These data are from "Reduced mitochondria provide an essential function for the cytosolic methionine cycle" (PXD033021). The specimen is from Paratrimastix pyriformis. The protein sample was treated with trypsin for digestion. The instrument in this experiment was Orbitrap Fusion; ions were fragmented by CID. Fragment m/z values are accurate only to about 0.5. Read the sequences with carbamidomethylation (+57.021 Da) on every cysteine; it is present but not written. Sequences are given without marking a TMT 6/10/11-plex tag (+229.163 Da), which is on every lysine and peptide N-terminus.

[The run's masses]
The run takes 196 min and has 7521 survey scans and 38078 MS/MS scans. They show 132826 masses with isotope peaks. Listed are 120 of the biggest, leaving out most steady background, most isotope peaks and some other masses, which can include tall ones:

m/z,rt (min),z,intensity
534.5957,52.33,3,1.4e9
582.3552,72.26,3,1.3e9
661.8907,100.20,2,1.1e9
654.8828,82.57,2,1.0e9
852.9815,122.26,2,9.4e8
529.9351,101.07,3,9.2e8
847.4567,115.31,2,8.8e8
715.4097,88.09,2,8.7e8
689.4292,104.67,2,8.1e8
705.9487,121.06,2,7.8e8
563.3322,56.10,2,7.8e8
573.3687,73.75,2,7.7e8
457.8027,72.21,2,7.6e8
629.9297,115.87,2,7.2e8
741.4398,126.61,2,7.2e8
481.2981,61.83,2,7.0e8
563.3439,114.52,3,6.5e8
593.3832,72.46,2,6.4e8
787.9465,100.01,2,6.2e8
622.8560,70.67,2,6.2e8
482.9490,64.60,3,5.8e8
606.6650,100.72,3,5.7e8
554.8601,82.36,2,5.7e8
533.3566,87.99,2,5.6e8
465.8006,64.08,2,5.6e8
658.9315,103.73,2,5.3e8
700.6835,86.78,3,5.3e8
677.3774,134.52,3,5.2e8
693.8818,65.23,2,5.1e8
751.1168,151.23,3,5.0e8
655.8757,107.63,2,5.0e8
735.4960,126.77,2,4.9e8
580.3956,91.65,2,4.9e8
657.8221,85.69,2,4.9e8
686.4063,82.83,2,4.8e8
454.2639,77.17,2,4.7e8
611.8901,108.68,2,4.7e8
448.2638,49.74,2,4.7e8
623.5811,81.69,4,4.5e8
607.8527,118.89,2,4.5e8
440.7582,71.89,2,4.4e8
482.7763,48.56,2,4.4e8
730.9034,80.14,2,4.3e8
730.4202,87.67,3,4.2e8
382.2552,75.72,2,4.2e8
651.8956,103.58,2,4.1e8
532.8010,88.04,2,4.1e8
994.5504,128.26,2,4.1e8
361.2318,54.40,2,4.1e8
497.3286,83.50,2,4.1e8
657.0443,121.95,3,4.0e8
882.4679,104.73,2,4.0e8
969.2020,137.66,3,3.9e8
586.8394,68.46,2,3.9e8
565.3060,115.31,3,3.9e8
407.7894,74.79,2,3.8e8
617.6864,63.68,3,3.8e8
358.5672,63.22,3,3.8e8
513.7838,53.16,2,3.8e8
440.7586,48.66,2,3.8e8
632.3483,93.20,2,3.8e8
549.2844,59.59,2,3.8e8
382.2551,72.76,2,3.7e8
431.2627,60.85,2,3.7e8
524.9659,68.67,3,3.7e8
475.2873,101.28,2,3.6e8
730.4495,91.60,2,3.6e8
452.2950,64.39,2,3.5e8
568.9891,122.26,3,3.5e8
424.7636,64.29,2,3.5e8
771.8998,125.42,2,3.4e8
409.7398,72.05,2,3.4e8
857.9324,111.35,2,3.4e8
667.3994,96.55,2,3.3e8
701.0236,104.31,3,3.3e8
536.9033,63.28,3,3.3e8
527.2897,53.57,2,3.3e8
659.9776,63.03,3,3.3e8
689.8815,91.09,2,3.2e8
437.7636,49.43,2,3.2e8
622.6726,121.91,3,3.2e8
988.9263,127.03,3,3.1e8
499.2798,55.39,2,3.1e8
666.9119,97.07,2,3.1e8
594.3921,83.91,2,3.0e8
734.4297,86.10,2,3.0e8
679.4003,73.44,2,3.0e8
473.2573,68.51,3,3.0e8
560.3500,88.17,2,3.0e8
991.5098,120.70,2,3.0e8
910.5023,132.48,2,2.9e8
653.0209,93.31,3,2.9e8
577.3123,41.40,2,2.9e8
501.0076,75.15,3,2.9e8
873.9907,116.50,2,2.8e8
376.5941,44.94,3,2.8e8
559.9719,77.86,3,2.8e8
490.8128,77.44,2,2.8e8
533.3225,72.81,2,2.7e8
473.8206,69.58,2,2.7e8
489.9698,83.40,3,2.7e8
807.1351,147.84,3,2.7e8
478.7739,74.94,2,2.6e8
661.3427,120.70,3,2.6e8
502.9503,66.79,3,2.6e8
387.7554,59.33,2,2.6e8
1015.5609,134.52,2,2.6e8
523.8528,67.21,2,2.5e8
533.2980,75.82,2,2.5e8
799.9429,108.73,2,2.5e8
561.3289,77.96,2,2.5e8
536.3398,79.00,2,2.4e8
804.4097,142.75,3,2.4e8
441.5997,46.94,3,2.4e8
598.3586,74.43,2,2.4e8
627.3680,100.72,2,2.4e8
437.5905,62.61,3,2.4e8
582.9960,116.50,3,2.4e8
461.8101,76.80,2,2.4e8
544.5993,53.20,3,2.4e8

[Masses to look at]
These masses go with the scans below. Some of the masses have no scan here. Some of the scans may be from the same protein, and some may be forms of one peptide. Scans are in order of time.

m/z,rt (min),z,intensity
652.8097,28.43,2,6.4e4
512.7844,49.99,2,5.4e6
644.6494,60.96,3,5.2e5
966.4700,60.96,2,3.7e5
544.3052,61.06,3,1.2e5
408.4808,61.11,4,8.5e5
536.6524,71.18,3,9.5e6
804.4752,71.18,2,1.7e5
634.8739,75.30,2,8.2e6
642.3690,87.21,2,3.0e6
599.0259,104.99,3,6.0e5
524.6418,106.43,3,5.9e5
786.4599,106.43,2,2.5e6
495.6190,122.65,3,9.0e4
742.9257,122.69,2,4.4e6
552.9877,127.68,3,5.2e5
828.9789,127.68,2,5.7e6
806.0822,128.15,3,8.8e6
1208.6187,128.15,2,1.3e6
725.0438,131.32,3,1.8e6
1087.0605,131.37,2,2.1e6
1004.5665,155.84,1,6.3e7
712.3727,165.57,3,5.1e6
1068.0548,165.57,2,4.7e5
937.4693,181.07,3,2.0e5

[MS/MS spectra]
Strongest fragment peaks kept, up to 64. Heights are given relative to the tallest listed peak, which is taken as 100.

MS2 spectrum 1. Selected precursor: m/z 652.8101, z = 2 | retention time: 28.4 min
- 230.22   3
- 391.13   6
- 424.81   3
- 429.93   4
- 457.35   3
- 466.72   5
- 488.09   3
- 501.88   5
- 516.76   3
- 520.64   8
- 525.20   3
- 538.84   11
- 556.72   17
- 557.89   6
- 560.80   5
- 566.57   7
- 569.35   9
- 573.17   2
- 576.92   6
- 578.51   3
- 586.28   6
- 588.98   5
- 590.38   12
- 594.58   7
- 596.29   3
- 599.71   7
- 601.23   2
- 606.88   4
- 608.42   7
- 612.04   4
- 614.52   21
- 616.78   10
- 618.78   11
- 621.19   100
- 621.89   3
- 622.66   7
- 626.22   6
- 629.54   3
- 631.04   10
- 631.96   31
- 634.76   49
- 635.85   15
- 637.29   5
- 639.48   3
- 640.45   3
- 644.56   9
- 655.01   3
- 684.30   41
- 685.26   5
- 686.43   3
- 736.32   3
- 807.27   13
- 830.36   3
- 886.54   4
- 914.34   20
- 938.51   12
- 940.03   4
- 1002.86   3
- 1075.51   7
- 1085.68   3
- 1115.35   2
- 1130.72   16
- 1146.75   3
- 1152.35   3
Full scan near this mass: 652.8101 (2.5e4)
Proposed sequence: HMADTESER (0.99)
What each peak is:
391.13: y3
621.19: y5
736.32: y6
807.27: y7
938.51: y8
569.35: b3
684.30: b4
914.34: b6
1130.72: b8
685.26: b4 13C

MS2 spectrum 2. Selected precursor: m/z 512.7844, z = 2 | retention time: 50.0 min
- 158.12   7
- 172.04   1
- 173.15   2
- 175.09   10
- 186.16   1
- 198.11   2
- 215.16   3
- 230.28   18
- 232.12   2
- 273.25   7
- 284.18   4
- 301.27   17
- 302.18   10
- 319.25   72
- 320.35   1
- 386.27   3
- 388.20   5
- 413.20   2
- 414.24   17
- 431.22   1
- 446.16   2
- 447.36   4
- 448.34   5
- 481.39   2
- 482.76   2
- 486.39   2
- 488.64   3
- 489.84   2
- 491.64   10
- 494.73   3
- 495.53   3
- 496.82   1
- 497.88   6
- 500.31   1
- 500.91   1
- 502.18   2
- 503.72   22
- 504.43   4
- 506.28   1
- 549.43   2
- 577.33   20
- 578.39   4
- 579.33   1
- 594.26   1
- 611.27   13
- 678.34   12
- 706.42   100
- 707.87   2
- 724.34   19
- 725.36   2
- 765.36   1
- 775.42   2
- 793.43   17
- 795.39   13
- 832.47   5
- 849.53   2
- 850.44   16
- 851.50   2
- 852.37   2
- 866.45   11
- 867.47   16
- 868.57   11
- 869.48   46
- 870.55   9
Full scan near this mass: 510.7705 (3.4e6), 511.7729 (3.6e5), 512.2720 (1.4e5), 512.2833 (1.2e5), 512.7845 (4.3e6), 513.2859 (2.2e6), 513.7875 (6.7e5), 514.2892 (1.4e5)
Proposed sequence: ALYESGR (0.99)
What each peak is:
175.09: y1
319.25: y3
448.34: y4
611.27: y5
724.34: y6
301.27: b1
414.24: b2
577.33: b3
706.42: b4
793.43: b5
850.44: b6
158.12: y1-17
215.16: y2-17
832.47: b6-18
273.25: a1
386.27: a2
503.72: parent-18^2+
578.39: b3 13C
725.36: y6 13C
851.50: b6 13C

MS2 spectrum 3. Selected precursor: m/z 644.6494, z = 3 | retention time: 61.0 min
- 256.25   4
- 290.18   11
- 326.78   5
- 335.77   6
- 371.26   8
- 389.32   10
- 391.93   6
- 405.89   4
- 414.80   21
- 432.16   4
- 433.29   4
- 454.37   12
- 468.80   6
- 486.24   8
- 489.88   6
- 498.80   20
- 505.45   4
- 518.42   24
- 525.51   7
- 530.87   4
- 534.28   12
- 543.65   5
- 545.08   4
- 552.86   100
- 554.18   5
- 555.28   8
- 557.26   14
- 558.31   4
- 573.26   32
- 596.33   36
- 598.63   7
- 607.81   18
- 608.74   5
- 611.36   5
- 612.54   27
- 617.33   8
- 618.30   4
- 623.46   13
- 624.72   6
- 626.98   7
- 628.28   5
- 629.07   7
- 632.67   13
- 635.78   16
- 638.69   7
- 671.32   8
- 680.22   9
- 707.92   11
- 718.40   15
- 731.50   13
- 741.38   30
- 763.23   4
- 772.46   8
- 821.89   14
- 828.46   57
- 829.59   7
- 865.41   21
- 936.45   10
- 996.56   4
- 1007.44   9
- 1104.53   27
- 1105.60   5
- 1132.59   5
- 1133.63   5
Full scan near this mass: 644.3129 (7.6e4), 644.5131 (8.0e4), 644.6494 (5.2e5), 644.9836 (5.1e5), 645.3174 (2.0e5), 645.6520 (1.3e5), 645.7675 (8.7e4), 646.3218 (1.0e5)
Proposed sequence: GAQSPASPAAM[+15.9949]AEEVDR (0.99)
What each peak is:
290.18: y2
389.32: y3
518.42: y4
718.40: y6
865.41: y7
433.29: y7^2+
936.45: y8
468.80: y8^2+
1007.44: y9
1104.53: y10
552.86: y10^2+
596.33: y11^2+
680.22: y13^2+
486.24: b3
573.26: b4
741.38: b6
828.46: b7
414.80: b7^2+
996.56: b9
498.80: b9^2+
534.28: b10^2+
607.81: b11^2+
707.92: b13^2+
772.46: b14^2+
821.89: b15^2+
671.32: y13-18^2+
555.28: b4-18
454.37: b8-18^2+
489.88: b9-18^2+
525.51: b10-18^2+
371.26: y3-18 or b6^2+
829.59: b7 13C
1105.60: y10 13C

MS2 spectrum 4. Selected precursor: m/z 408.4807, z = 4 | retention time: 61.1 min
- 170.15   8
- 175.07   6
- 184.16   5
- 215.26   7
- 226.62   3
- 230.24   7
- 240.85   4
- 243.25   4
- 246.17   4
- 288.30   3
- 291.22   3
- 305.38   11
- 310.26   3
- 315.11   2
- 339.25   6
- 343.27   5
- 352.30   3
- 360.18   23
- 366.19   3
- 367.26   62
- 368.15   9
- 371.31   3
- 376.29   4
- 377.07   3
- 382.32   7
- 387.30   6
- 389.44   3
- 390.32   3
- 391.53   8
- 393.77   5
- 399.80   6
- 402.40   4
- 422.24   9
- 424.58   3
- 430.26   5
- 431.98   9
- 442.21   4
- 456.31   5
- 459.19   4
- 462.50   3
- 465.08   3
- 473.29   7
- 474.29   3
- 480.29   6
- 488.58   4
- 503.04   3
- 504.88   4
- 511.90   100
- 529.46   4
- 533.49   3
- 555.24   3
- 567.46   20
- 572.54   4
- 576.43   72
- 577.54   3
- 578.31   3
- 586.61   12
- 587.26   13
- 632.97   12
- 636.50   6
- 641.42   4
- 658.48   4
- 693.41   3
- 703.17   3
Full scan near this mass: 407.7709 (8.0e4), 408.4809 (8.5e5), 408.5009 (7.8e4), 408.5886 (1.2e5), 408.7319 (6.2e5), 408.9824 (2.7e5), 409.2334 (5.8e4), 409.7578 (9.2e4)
Proposed sequence: HLEYRPFVNAR (0.99)
What each peak is:
175.07: y1
246.17: y2
360.18: y3
459.19: y4
511.90: y8^2+
576.43: y9^2+
632.97: y10^2+
367.26: b1
480.29: b2
305.38: b3^2+
587.26: b7^2+
567.46: y9-18^2+
368.15: b1 13C

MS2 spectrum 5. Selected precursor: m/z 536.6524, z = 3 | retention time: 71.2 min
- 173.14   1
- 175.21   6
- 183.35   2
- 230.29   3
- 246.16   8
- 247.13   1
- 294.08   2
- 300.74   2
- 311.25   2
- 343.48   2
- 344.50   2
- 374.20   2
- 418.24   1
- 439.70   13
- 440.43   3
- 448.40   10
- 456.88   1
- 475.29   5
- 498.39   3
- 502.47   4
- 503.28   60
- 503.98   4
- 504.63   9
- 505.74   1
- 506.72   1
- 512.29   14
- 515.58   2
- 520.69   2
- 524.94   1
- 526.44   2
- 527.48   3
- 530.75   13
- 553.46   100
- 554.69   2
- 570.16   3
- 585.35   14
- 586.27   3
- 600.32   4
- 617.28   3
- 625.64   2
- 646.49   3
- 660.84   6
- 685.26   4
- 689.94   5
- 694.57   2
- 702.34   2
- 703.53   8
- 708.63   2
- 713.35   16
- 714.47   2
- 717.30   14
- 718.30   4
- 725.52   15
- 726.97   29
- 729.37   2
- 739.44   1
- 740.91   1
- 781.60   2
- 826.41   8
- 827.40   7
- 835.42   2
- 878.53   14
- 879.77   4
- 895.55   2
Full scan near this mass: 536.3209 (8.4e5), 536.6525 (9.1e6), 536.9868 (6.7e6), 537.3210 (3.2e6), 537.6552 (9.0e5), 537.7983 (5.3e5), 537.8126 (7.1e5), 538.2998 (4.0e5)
Proposed sequence: SGEPIPGRPISLR (0.99)
What each peak is:
175.21: y1
585.35: y5
895.55: y8
448.40: y8^2+
504.63: y9^2+
553.46: y10^2+
646.49: y12^2+
503.28: b3
600.32: b4
713.35: b5
512.29: b8^2+
660.84: b11^2+
717.30: b12^2+
878.53: y8-17
475.29: a3
439.70: y8-17^2+ or y8-18^2+
530.75: parent-18^3+
586.27: y5 13C
714.47: b5 13C

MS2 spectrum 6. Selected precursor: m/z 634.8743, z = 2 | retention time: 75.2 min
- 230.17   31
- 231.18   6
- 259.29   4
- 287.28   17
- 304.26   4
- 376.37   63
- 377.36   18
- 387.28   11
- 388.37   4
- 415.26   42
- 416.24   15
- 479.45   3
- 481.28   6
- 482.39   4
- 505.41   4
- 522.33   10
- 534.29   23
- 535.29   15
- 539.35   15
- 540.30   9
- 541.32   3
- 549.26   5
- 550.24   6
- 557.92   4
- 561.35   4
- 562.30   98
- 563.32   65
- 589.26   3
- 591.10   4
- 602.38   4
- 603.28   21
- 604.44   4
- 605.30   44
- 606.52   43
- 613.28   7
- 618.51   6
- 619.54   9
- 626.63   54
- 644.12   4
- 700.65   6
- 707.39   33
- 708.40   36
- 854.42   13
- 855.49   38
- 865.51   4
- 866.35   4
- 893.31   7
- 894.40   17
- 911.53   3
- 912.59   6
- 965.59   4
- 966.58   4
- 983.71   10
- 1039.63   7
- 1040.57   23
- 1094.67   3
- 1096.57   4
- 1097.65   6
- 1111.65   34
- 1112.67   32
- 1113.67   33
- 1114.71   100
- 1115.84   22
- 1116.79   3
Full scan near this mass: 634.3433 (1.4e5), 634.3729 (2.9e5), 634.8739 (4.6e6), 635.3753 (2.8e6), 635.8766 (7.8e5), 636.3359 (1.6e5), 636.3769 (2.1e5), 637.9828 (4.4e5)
Proposed sequence: GQFAPYK (0.45)
What each peak is:
376.37: y1
539.35: y2
707.39: y4
854.42: y5
287.28: b1
415.26: b2
562.30: b3
522.33: y2-17
965.59: y6-17
259.29: a1
387.28: a2
534.29: a3
865.51: a6
377.36: y1 13C
416.24: b2 13C

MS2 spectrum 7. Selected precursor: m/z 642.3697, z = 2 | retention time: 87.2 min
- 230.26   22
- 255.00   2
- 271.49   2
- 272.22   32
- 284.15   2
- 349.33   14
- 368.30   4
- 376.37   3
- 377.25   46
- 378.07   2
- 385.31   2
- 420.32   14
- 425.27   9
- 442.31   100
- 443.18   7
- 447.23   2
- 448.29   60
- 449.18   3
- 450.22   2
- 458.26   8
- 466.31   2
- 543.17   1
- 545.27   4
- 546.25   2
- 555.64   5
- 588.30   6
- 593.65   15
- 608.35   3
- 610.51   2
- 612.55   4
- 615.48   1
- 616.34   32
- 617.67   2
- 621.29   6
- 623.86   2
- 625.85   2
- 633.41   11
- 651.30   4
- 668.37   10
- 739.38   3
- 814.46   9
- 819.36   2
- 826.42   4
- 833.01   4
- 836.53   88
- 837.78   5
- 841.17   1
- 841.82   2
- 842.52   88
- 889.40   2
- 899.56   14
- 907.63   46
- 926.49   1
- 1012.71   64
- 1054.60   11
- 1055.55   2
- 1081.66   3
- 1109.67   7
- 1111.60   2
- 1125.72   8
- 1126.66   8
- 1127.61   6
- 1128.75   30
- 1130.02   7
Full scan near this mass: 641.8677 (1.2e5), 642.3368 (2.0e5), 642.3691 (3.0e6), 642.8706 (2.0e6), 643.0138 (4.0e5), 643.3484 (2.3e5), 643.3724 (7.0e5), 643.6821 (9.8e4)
Proposed sequence: FAPAPEGPLR (0.98)
What each peak is:
385.31: y3
442.31: y4
668.37: y6
739.38: y7
836.53: y8
907.63: y9
377.25: b1
448.29: b2
545.27: b3
616.34: b4
842.52: b6
899.56: b7
1109.67: b9
368.30: y3-17
425.27: y4-17
651.30: y6-17
349.33: a1
420.32: a2
814.46: a6
1081.66: a9
633.41: parent-18^2+
378.07: b1 13C
443.18: y4 13C
449.18: b2 13C
546.25: b3 13C

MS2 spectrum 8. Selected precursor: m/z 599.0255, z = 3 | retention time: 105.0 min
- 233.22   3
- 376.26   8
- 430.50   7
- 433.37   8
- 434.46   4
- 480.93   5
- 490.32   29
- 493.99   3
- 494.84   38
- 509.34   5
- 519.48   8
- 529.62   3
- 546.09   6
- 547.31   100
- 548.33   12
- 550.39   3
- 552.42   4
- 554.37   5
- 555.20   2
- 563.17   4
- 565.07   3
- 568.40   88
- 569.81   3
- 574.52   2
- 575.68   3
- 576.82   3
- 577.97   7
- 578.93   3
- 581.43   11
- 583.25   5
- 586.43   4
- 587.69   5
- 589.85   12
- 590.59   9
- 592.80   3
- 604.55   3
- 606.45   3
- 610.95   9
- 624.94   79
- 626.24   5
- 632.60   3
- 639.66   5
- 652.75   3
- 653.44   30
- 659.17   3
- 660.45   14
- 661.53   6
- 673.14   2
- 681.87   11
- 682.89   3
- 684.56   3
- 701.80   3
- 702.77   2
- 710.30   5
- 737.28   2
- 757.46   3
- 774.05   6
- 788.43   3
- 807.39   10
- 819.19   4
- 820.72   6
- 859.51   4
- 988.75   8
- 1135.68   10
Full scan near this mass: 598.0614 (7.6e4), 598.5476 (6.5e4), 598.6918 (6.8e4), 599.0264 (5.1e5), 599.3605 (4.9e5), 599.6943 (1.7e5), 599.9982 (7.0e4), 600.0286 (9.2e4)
Proposed sequence: RGVFVAEFIGGGK (0.99)
What each peak is:
376.26: y1
433.37: y2
490.32: y3
547.31: y4
660.45: y5
807.39: y6
788.43: b5
859.51: b6
988.75: b7
494.84: b7^2+
1135.68: b8
568.40: b8^2+
624.94: b9^2+
653.44: b10^2+
681.87: b11^2+
548.33: y4 13C
661.53: y5 13C

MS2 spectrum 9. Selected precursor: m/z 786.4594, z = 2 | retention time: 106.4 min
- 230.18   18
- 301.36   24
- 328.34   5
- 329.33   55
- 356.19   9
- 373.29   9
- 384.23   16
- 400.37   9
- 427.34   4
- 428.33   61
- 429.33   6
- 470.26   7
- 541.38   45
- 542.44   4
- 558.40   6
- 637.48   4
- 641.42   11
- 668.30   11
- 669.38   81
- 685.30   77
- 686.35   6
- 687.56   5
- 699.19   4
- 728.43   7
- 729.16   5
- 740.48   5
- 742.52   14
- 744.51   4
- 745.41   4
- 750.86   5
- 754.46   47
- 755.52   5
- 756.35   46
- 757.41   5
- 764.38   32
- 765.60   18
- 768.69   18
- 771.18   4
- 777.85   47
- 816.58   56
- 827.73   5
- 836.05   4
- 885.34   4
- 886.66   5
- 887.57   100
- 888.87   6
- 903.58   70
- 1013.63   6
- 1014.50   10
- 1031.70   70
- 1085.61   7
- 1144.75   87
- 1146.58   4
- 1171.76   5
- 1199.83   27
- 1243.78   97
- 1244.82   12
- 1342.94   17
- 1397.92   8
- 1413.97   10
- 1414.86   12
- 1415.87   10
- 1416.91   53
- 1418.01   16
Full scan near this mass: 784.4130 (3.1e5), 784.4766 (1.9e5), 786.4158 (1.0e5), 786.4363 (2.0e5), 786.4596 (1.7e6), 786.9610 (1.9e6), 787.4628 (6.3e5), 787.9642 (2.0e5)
Proposed sequence: VVLQFAPTNPTR (0.99)
What each peak is:
373.29: y3
685.30: y6
756.35: y7
903.58: y8
1031.70: y9
1144.75: y10
1243.78: y11
329.33: b1
428.33: b2
541.38: b3
669.38: b4
816.58: b5
887.57: b6
1085.61: b8
1199.83: b9
1397.92: b11
356.19: y3-17
470.26: y4-17
668.30: y6-17
1013.63: y9-18
1014.50: y9-17
301.36: a1
400.37: a2
641.42: a4
1171.76: a9
777.85: parent-18^2+
429.33: b2 13C
542.44: b3 13C
686.35: y6 13C
757.41: y7 13C
1244.82: y11 13C

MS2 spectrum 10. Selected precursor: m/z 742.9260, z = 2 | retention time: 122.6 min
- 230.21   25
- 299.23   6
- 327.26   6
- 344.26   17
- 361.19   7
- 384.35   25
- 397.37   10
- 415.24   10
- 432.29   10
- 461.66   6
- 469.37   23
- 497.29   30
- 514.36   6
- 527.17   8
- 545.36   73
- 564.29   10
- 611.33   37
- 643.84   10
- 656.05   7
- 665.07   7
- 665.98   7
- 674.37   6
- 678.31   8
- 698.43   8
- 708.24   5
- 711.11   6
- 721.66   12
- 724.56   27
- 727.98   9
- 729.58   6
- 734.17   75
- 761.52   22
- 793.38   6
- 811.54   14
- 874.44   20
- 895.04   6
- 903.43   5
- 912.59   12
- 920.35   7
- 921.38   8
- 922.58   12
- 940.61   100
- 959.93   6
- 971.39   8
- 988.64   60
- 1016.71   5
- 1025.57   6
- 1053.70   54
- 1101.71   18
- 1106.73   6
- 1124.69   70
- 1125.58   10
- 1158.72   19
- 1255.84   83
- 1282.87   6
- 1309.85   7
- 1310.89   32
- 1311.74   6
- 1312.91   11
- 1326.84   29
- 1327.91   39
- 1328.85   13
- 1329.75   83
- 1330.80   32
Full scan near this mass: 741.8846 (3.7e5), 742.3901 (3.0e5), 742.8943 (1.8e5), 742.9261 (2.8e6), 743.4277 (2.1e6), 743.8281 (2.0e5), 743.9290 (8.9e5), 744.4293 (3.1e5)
Proposed sequence: PGINLSEIAWR (0.99)
What each peak is:
361.19: y2
432.29: y3
545.36: y4
674.37: y5
761.52: y6
874.44: y7
988.64: y8
1101.71: y9
1158.72: y10
327.26: b1
384.35: b2
497.29: b3
611.33: b4
724.56: b5
811.54: b6
940.61: b7
1053.70: b8
1124.69: b9
1310.89: b10
344.26: y2-17
415.24: y3-17
922.58: b7-18
1106.73: b9-18
299.23: a1
469.37: a3
912.59: a7
1282.87: a10
734.17: parent-18^2+
1125.58: b9 13C
1311.74: b10 13C

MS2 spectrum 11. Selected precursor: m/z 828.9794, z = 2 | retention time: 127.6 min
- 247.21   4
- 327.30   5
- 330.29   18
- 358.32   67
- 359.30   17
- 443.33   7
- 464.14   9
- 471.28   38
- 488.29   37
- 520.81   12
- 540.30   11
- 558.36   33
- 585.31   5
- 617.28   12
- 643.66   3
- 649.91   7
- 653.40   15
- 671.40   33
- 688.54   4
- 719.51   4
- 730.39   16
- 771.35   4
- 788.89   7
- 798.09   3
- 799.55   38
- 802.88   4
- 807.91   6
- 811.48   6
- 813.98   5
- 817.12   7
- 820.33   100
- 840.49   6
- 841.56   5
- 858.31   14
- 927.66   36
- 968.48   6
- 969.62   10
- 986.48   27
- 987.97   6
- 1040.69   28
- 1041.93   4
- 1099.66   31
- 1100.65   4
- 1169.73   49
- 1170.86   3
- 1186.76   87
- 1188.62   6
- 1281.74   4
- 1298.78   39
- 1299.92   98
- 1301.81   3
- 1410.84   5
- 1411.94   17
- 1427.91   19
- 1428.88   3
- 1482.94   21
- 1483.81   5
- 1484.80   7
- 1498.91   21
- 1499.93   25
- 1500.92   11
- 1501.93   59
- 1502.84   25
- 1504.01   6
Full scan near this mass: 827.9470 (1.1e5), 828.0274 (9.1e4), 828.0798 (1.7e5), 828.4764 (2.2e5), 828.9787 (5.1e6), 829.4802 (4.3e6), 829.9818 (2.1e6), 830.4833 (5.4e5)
Proposed sequence: QLSLQQLEELAR (0.99)
What each peak is:
359.30: y3
488.29: y4
617.28: y5
730.39: y6
986.48: y8
1099.66: y9
1186.76: y10
1299.92: y11
358.32: b1
471.28: b2
558.36: b3
671.40: b4
799.55: b5
927.66: b6
1040.69: b7
1169.73: b8
1298.78: b9
1411.94: b10
1482.94: b11
840.49: y7-18
968.48: y8-18
969.62: y8-17
540.30: b3-18
653.40: b4-18
330.29: a1
443.33: a2
820.33: parent-18^2+
1100.65: y9 13C
1170.86: b8 13C
1483.81: b11 13C

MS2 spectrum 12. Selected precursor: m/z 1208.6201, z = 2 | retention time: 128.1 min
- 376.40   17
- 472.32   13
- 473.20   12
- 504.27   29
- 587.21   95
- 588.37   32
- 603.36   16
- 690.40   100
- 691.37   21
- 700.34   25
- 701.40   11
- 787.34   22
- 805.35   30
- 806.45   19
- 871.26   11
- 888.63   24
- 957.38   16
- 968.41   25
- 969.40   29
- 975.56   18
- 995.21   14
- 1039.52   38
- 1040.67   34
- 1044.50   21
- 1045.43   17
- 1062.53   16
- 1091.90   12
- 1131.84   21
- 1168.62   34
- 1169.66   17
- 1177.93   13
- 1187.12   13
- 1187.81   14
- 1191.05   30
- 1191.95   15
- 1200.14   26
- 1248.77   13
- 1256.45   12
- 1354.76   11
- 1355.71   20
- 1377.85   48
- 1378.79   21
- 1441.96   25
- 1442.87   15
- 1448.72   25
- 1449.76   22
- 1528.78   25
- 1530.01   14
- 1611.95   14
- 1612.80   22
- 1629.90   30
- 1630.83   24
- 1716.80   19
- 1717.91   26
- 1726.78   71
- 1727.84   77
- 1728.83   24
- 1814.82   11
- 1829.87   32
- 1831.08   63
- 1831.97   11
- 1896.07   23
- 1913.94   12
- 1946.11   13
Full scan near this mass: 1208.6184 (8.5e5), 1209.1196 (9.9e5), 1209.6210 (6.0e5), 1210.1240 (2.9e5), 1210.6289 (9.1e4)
Proposed sequence: LEDLSTSSWEAYDSVQK (0.99)
What each peak is:
376.40: y1
504.27: y2
603.36: y3
690.40: y4
805.35: y5
968.41: y6
1039.52: y7
1168.62: y8
1354.76: y9
1528.78: y11
1629.90: y12
1716.80: y13
1829.87: y14
472.32: b2
587.21: b3
700.34: b4
787.34: b5
975.56: b7
1062.53: b8
1448.72: b11
1726.78: b13
1612.80: y12-17
957.38: b7-18
1044.50: b8-18
588.37: b3 13C
691.37: y4 13C
701.40: b4 13C
806.45: y5 13C
1045.43: b8-18 13C
1169.66: y8 13C
1449.76: b11 13C
1630.83: y12 13C
1727.84: b13 13C

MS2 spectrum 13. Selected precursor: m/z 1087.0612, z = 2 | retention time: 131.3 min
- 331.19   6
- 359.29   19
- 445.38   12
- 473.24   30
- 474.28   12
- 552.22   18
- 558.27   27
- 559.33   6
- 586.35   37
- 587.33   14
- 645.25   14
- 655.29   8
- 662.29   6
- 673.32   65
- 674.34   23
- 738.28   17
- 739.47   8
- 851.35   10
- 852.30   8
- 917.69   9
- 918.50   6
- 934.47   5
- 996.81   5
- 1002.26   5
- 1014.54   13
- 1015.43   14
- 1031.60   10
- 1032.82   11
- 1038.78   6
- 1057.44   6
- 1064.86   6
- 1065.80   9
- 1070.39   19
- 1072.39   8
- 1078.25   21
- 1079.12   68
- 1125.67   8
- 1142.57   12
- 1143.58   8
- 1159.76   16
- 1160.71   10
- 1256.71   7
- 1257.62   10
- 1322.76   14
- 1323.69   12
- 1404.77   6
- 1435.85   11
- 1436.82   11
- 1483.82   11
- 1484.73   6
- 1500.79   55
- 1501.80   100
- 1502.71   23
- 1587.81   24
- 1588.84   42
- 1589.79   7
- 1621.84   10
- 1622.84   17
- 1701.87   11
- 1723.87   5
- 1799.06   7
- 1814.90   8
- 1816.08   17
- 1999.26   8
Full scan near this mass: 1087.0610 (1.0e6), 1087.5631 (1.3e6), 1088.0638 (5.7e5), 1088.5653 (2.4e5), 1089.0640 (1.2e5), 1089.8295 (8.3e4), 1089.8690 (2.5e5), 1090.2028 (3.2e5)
Proposed sequence: ENLSPFNQYLGETYLR (0.99)
What each peak is:
552.22: y4
738.28: y6
851.35: y7
1142.57: y9
1256.71: y10
1500.79: y12
1587.81: y13
1814.90: y15
359.29: b1
473.24: b2
586.35: b3
673.32: b4
917.69: b6
1031.60: b7
1159.76: b8
1322.76: b9
1435.85: b10
1621.84: b12
1999.26: b15
1125.67: y9-17
1483.82: y12-17
655.29: b4-18
331.19: a1
445.38: a2
558.27: a3
645.25: a4
1014.54: y8 or b7-17
1078.25: parent-18^2+
474.28: b2 13C
587.33: b3 13C
674.34: b4 13C
739.47: y6 13C
918.50: b6 13C
1143.58: y9 13C
1160.71: b8 13C
1323.69: b9 13C
1436.82: b10 13C
1484.73: y12-17 13C

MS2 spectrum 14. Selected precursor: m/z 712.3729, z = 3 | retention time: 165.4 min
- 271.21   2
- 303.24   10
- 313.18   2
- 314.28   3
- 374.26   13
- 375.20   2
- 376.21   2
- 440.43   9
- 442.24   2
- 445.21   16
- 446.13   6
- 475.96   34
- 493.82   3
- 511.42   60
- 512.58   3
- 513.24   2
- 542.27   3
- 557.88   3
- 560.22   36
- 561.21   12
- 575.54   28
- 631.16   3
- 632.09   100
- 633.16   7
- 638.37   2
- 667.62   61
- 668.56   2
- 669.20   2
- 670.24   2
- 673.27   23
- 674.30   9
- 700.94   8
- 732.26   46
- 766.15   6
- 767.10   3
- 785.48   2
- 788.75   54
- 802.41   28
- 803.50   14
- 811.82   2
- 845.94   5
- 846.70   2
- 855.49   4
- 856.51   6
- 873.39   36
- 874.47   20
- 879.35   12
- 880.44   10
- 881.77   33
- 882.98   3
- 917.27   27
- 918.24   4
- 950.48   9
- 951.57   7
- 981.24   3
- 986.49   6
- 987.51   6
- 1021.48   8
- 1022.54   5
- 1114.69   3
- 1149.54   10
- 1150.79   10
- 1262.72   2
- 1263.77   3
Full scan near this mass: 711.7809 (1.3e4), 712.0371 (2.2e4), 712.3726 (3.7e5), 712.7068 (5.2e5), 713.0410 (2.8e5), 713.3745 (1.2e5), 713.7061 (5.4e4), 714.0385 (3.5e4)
Proposed sequence: MFEEIAAQLAEIDAAQR (0.99)
What each peak is:
303.24: y2
374.26: y3
445.21: y4
560.22: y5
673.27: y6
802.41: y7
873.39: y8
986.49: y9
493.82: y9^2+
1114.69: y10
557.88: y10^2+
879.35: b5
440.43: b5^2+
950.48: b6
475.96: b6^2+
1021.48: b7
511.42: b7^2+
1149.54: b8
575.54: b8^2+
1262.72: b9
632.09: b9^2+
667.62: b10^2+
732.26: b11^2+
788.75: b12^2+
845.94: b13^2+
881.77: b14^2+
917.27: b15^2+
542.27: y5-18
375.20: y3 13C
446.13: y4 13C
561.21: y5 13C
674.30: y6 13C
803.50: y7 13C
874.47: y8 13C
1022.54: b7 13C

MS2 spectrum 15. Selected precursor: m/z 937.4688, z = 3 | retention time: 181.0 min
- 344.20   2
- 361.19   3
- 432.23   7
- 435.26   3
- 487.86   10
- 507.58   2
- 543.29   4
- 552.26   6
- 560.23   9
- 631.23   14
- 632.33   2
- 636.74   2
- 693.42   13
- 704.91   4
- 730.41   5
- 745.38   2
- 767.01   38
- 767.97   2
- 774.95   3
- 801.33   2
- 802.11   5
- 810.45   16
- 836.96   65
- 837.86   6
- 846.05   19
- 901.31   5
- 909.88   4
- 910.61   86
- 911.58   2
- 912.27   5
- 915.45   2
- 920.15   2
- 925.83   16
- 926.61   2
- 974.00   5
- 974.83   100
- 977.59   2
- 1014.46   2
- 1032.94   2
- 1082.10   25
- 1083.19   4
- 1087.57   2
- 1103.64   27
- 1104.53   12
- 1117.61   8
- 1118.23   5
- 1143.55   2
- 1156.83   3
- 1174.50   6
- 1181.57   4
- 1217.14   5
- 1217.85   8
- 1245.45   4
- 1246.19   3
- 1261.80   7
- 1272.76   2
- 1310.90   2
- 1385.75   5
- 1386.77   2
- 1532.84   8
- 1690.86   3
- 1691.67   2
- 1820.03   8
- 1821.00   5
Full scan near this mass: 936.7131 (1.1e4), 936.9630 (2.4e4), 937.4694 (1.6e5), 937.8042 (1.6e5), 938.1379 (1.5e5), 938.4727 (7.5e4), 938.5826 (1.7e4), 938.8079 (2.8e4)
Proposed sequence: YYLMDVEELFSAEP[+15.9949]FVAQAGER picked at isotope +1 (0.85)
What each peak is:
361.19: y3
432.23: y4
560.23: y5
631.23: y6
730.41: y7
915.45: b5
1014.46: b6
1143.55: b7
1272.76: b8
1385.75: b9
693.42: b9^2+
1532.84: b10
767.01: b10^2+
810.45: b11^2+
1690.86: b12
846.05: b12^2+
1820.03: b13
910.61: b13^2+
344.20: y3-17
543.29: y5-17
836.96: b12-18^2+
632.33: y6 13C
1386.77: b9 13C
1691.67: b12 13C
1821.00: b13 13C

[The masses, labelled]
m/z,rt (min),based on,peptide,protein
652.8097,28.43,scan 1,HMADTESER,Actin-binding protein F (A0ABQ8UXR4)
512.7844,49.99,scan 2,ALYESGR,Actin-binding protein F (A0ABQ8UXR4)
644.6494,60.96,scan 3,GAQSPASPAAM[+15.9949]AEEVDR,Actin-binding protein F (A0ABQ8UXR4)
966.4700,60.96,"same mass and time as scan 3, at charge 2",GAQSPASPAAM[+15.9949]AEEVDR,Actin-binding protein F (A0ABQ8UXR4)
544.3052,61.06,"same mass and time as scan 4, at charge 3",HLEYRPFVNAR,Actin-binding protein F (A0ABQ8UXR4)
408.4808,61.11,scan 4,HLEYRPFVNAR,Actin-binding protein F (A0ABQ8UXR4)
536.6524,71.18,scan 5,SGEPIPGRPISLR,Actin-binding protein F (A0ABQ8UXR4)
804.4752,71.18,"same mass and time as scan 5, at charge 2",SGEPIPGRPISLR,Actin-binding protein F (A0ABQ8UXR4)
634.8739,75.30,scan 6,GQFAPYK (only a guess),"Actin-binding protein F (A0ABQ8UXR4), if the peptide is right"
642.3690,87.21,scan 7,FAPAPEGPLR,Actin-binding protein F (A0ABQ8UXR4)
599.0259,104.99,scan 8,RGVFVAEFIGGGK,Actin-binding protein F (A0ABQ8UXR4)
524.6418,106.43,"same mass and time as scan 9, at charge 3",VVLQFAPTNPTR,Actin-binding protein F (A0ABQ8UXR4)
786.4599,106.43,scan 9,VVLQFAPTNPTR,Actin-binding protein F (A0ABQ8UXR4)
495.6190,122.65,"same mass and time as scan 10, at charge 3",PGINLSEIAWR,Actin-binding protein F (A0ABQ8UXR4)
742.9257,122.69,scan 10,PGINLSEIAWR,Actin-binding protein F (A0ABQ8UXR4)
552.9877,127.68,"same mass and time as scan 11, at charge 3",QLSLQQLEELAR,Actin-binding protein F (A0ABQ8UXR4)
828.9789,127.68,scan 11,QLSLQQLEELAR,Actin-binding protein F (A0ABQ8UXR4)
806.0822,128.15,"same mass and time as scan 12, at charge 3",LEDLSTSSWEAYDSVQK,Actin-binding protein F (A0ABQ8UXR4)
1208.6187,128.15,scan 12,LEDLSTSSWEAYDSVQK,Actin-binding protein F (A0ABQ8UXR4)
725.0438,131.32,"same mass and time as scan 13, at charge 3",ENLSPFNQYLGETYLR,Actin-binding protein F (A0ABQ8UXR4)
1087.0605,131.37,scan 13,ENLSPFNQYLGETYLR,Actin-binding protein F (A0ABQ8UXR4)
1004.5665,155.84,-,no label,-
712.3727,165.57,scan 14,MFEEIAAQLAEIDAAQR,Actin-binding protein F (A0ABQ8UXR4)
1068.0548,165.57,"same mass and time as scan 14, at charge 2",MFEEIAAQLAEIDAAQR,Actin-binding protein F (A0ABQ8UXR4)
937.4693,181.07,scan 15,YYLMDVEELFSAEP[+15.9949]FVAQAGER picked at isotope +1,Actin-binding protein F (A0ABQ8UXR4)

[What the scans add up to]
- Scans 1, 2, 3, 4, 5, 7, 8, 9, 10, 11, 12, 13, 14 and 15: 14 peptides of Actin-binding protein F (PAPYR_115, A0ABQ8UXR4). These scans cover residues 226-237, 378-393, 428-439, 518-530, 863-875, 1101-1107, 1311-1327, 1897-1907, 1982-1992, 2075-2084, 2158-2200 and 2245-2266 of its 2416 residues. Scan 6 may belong here too.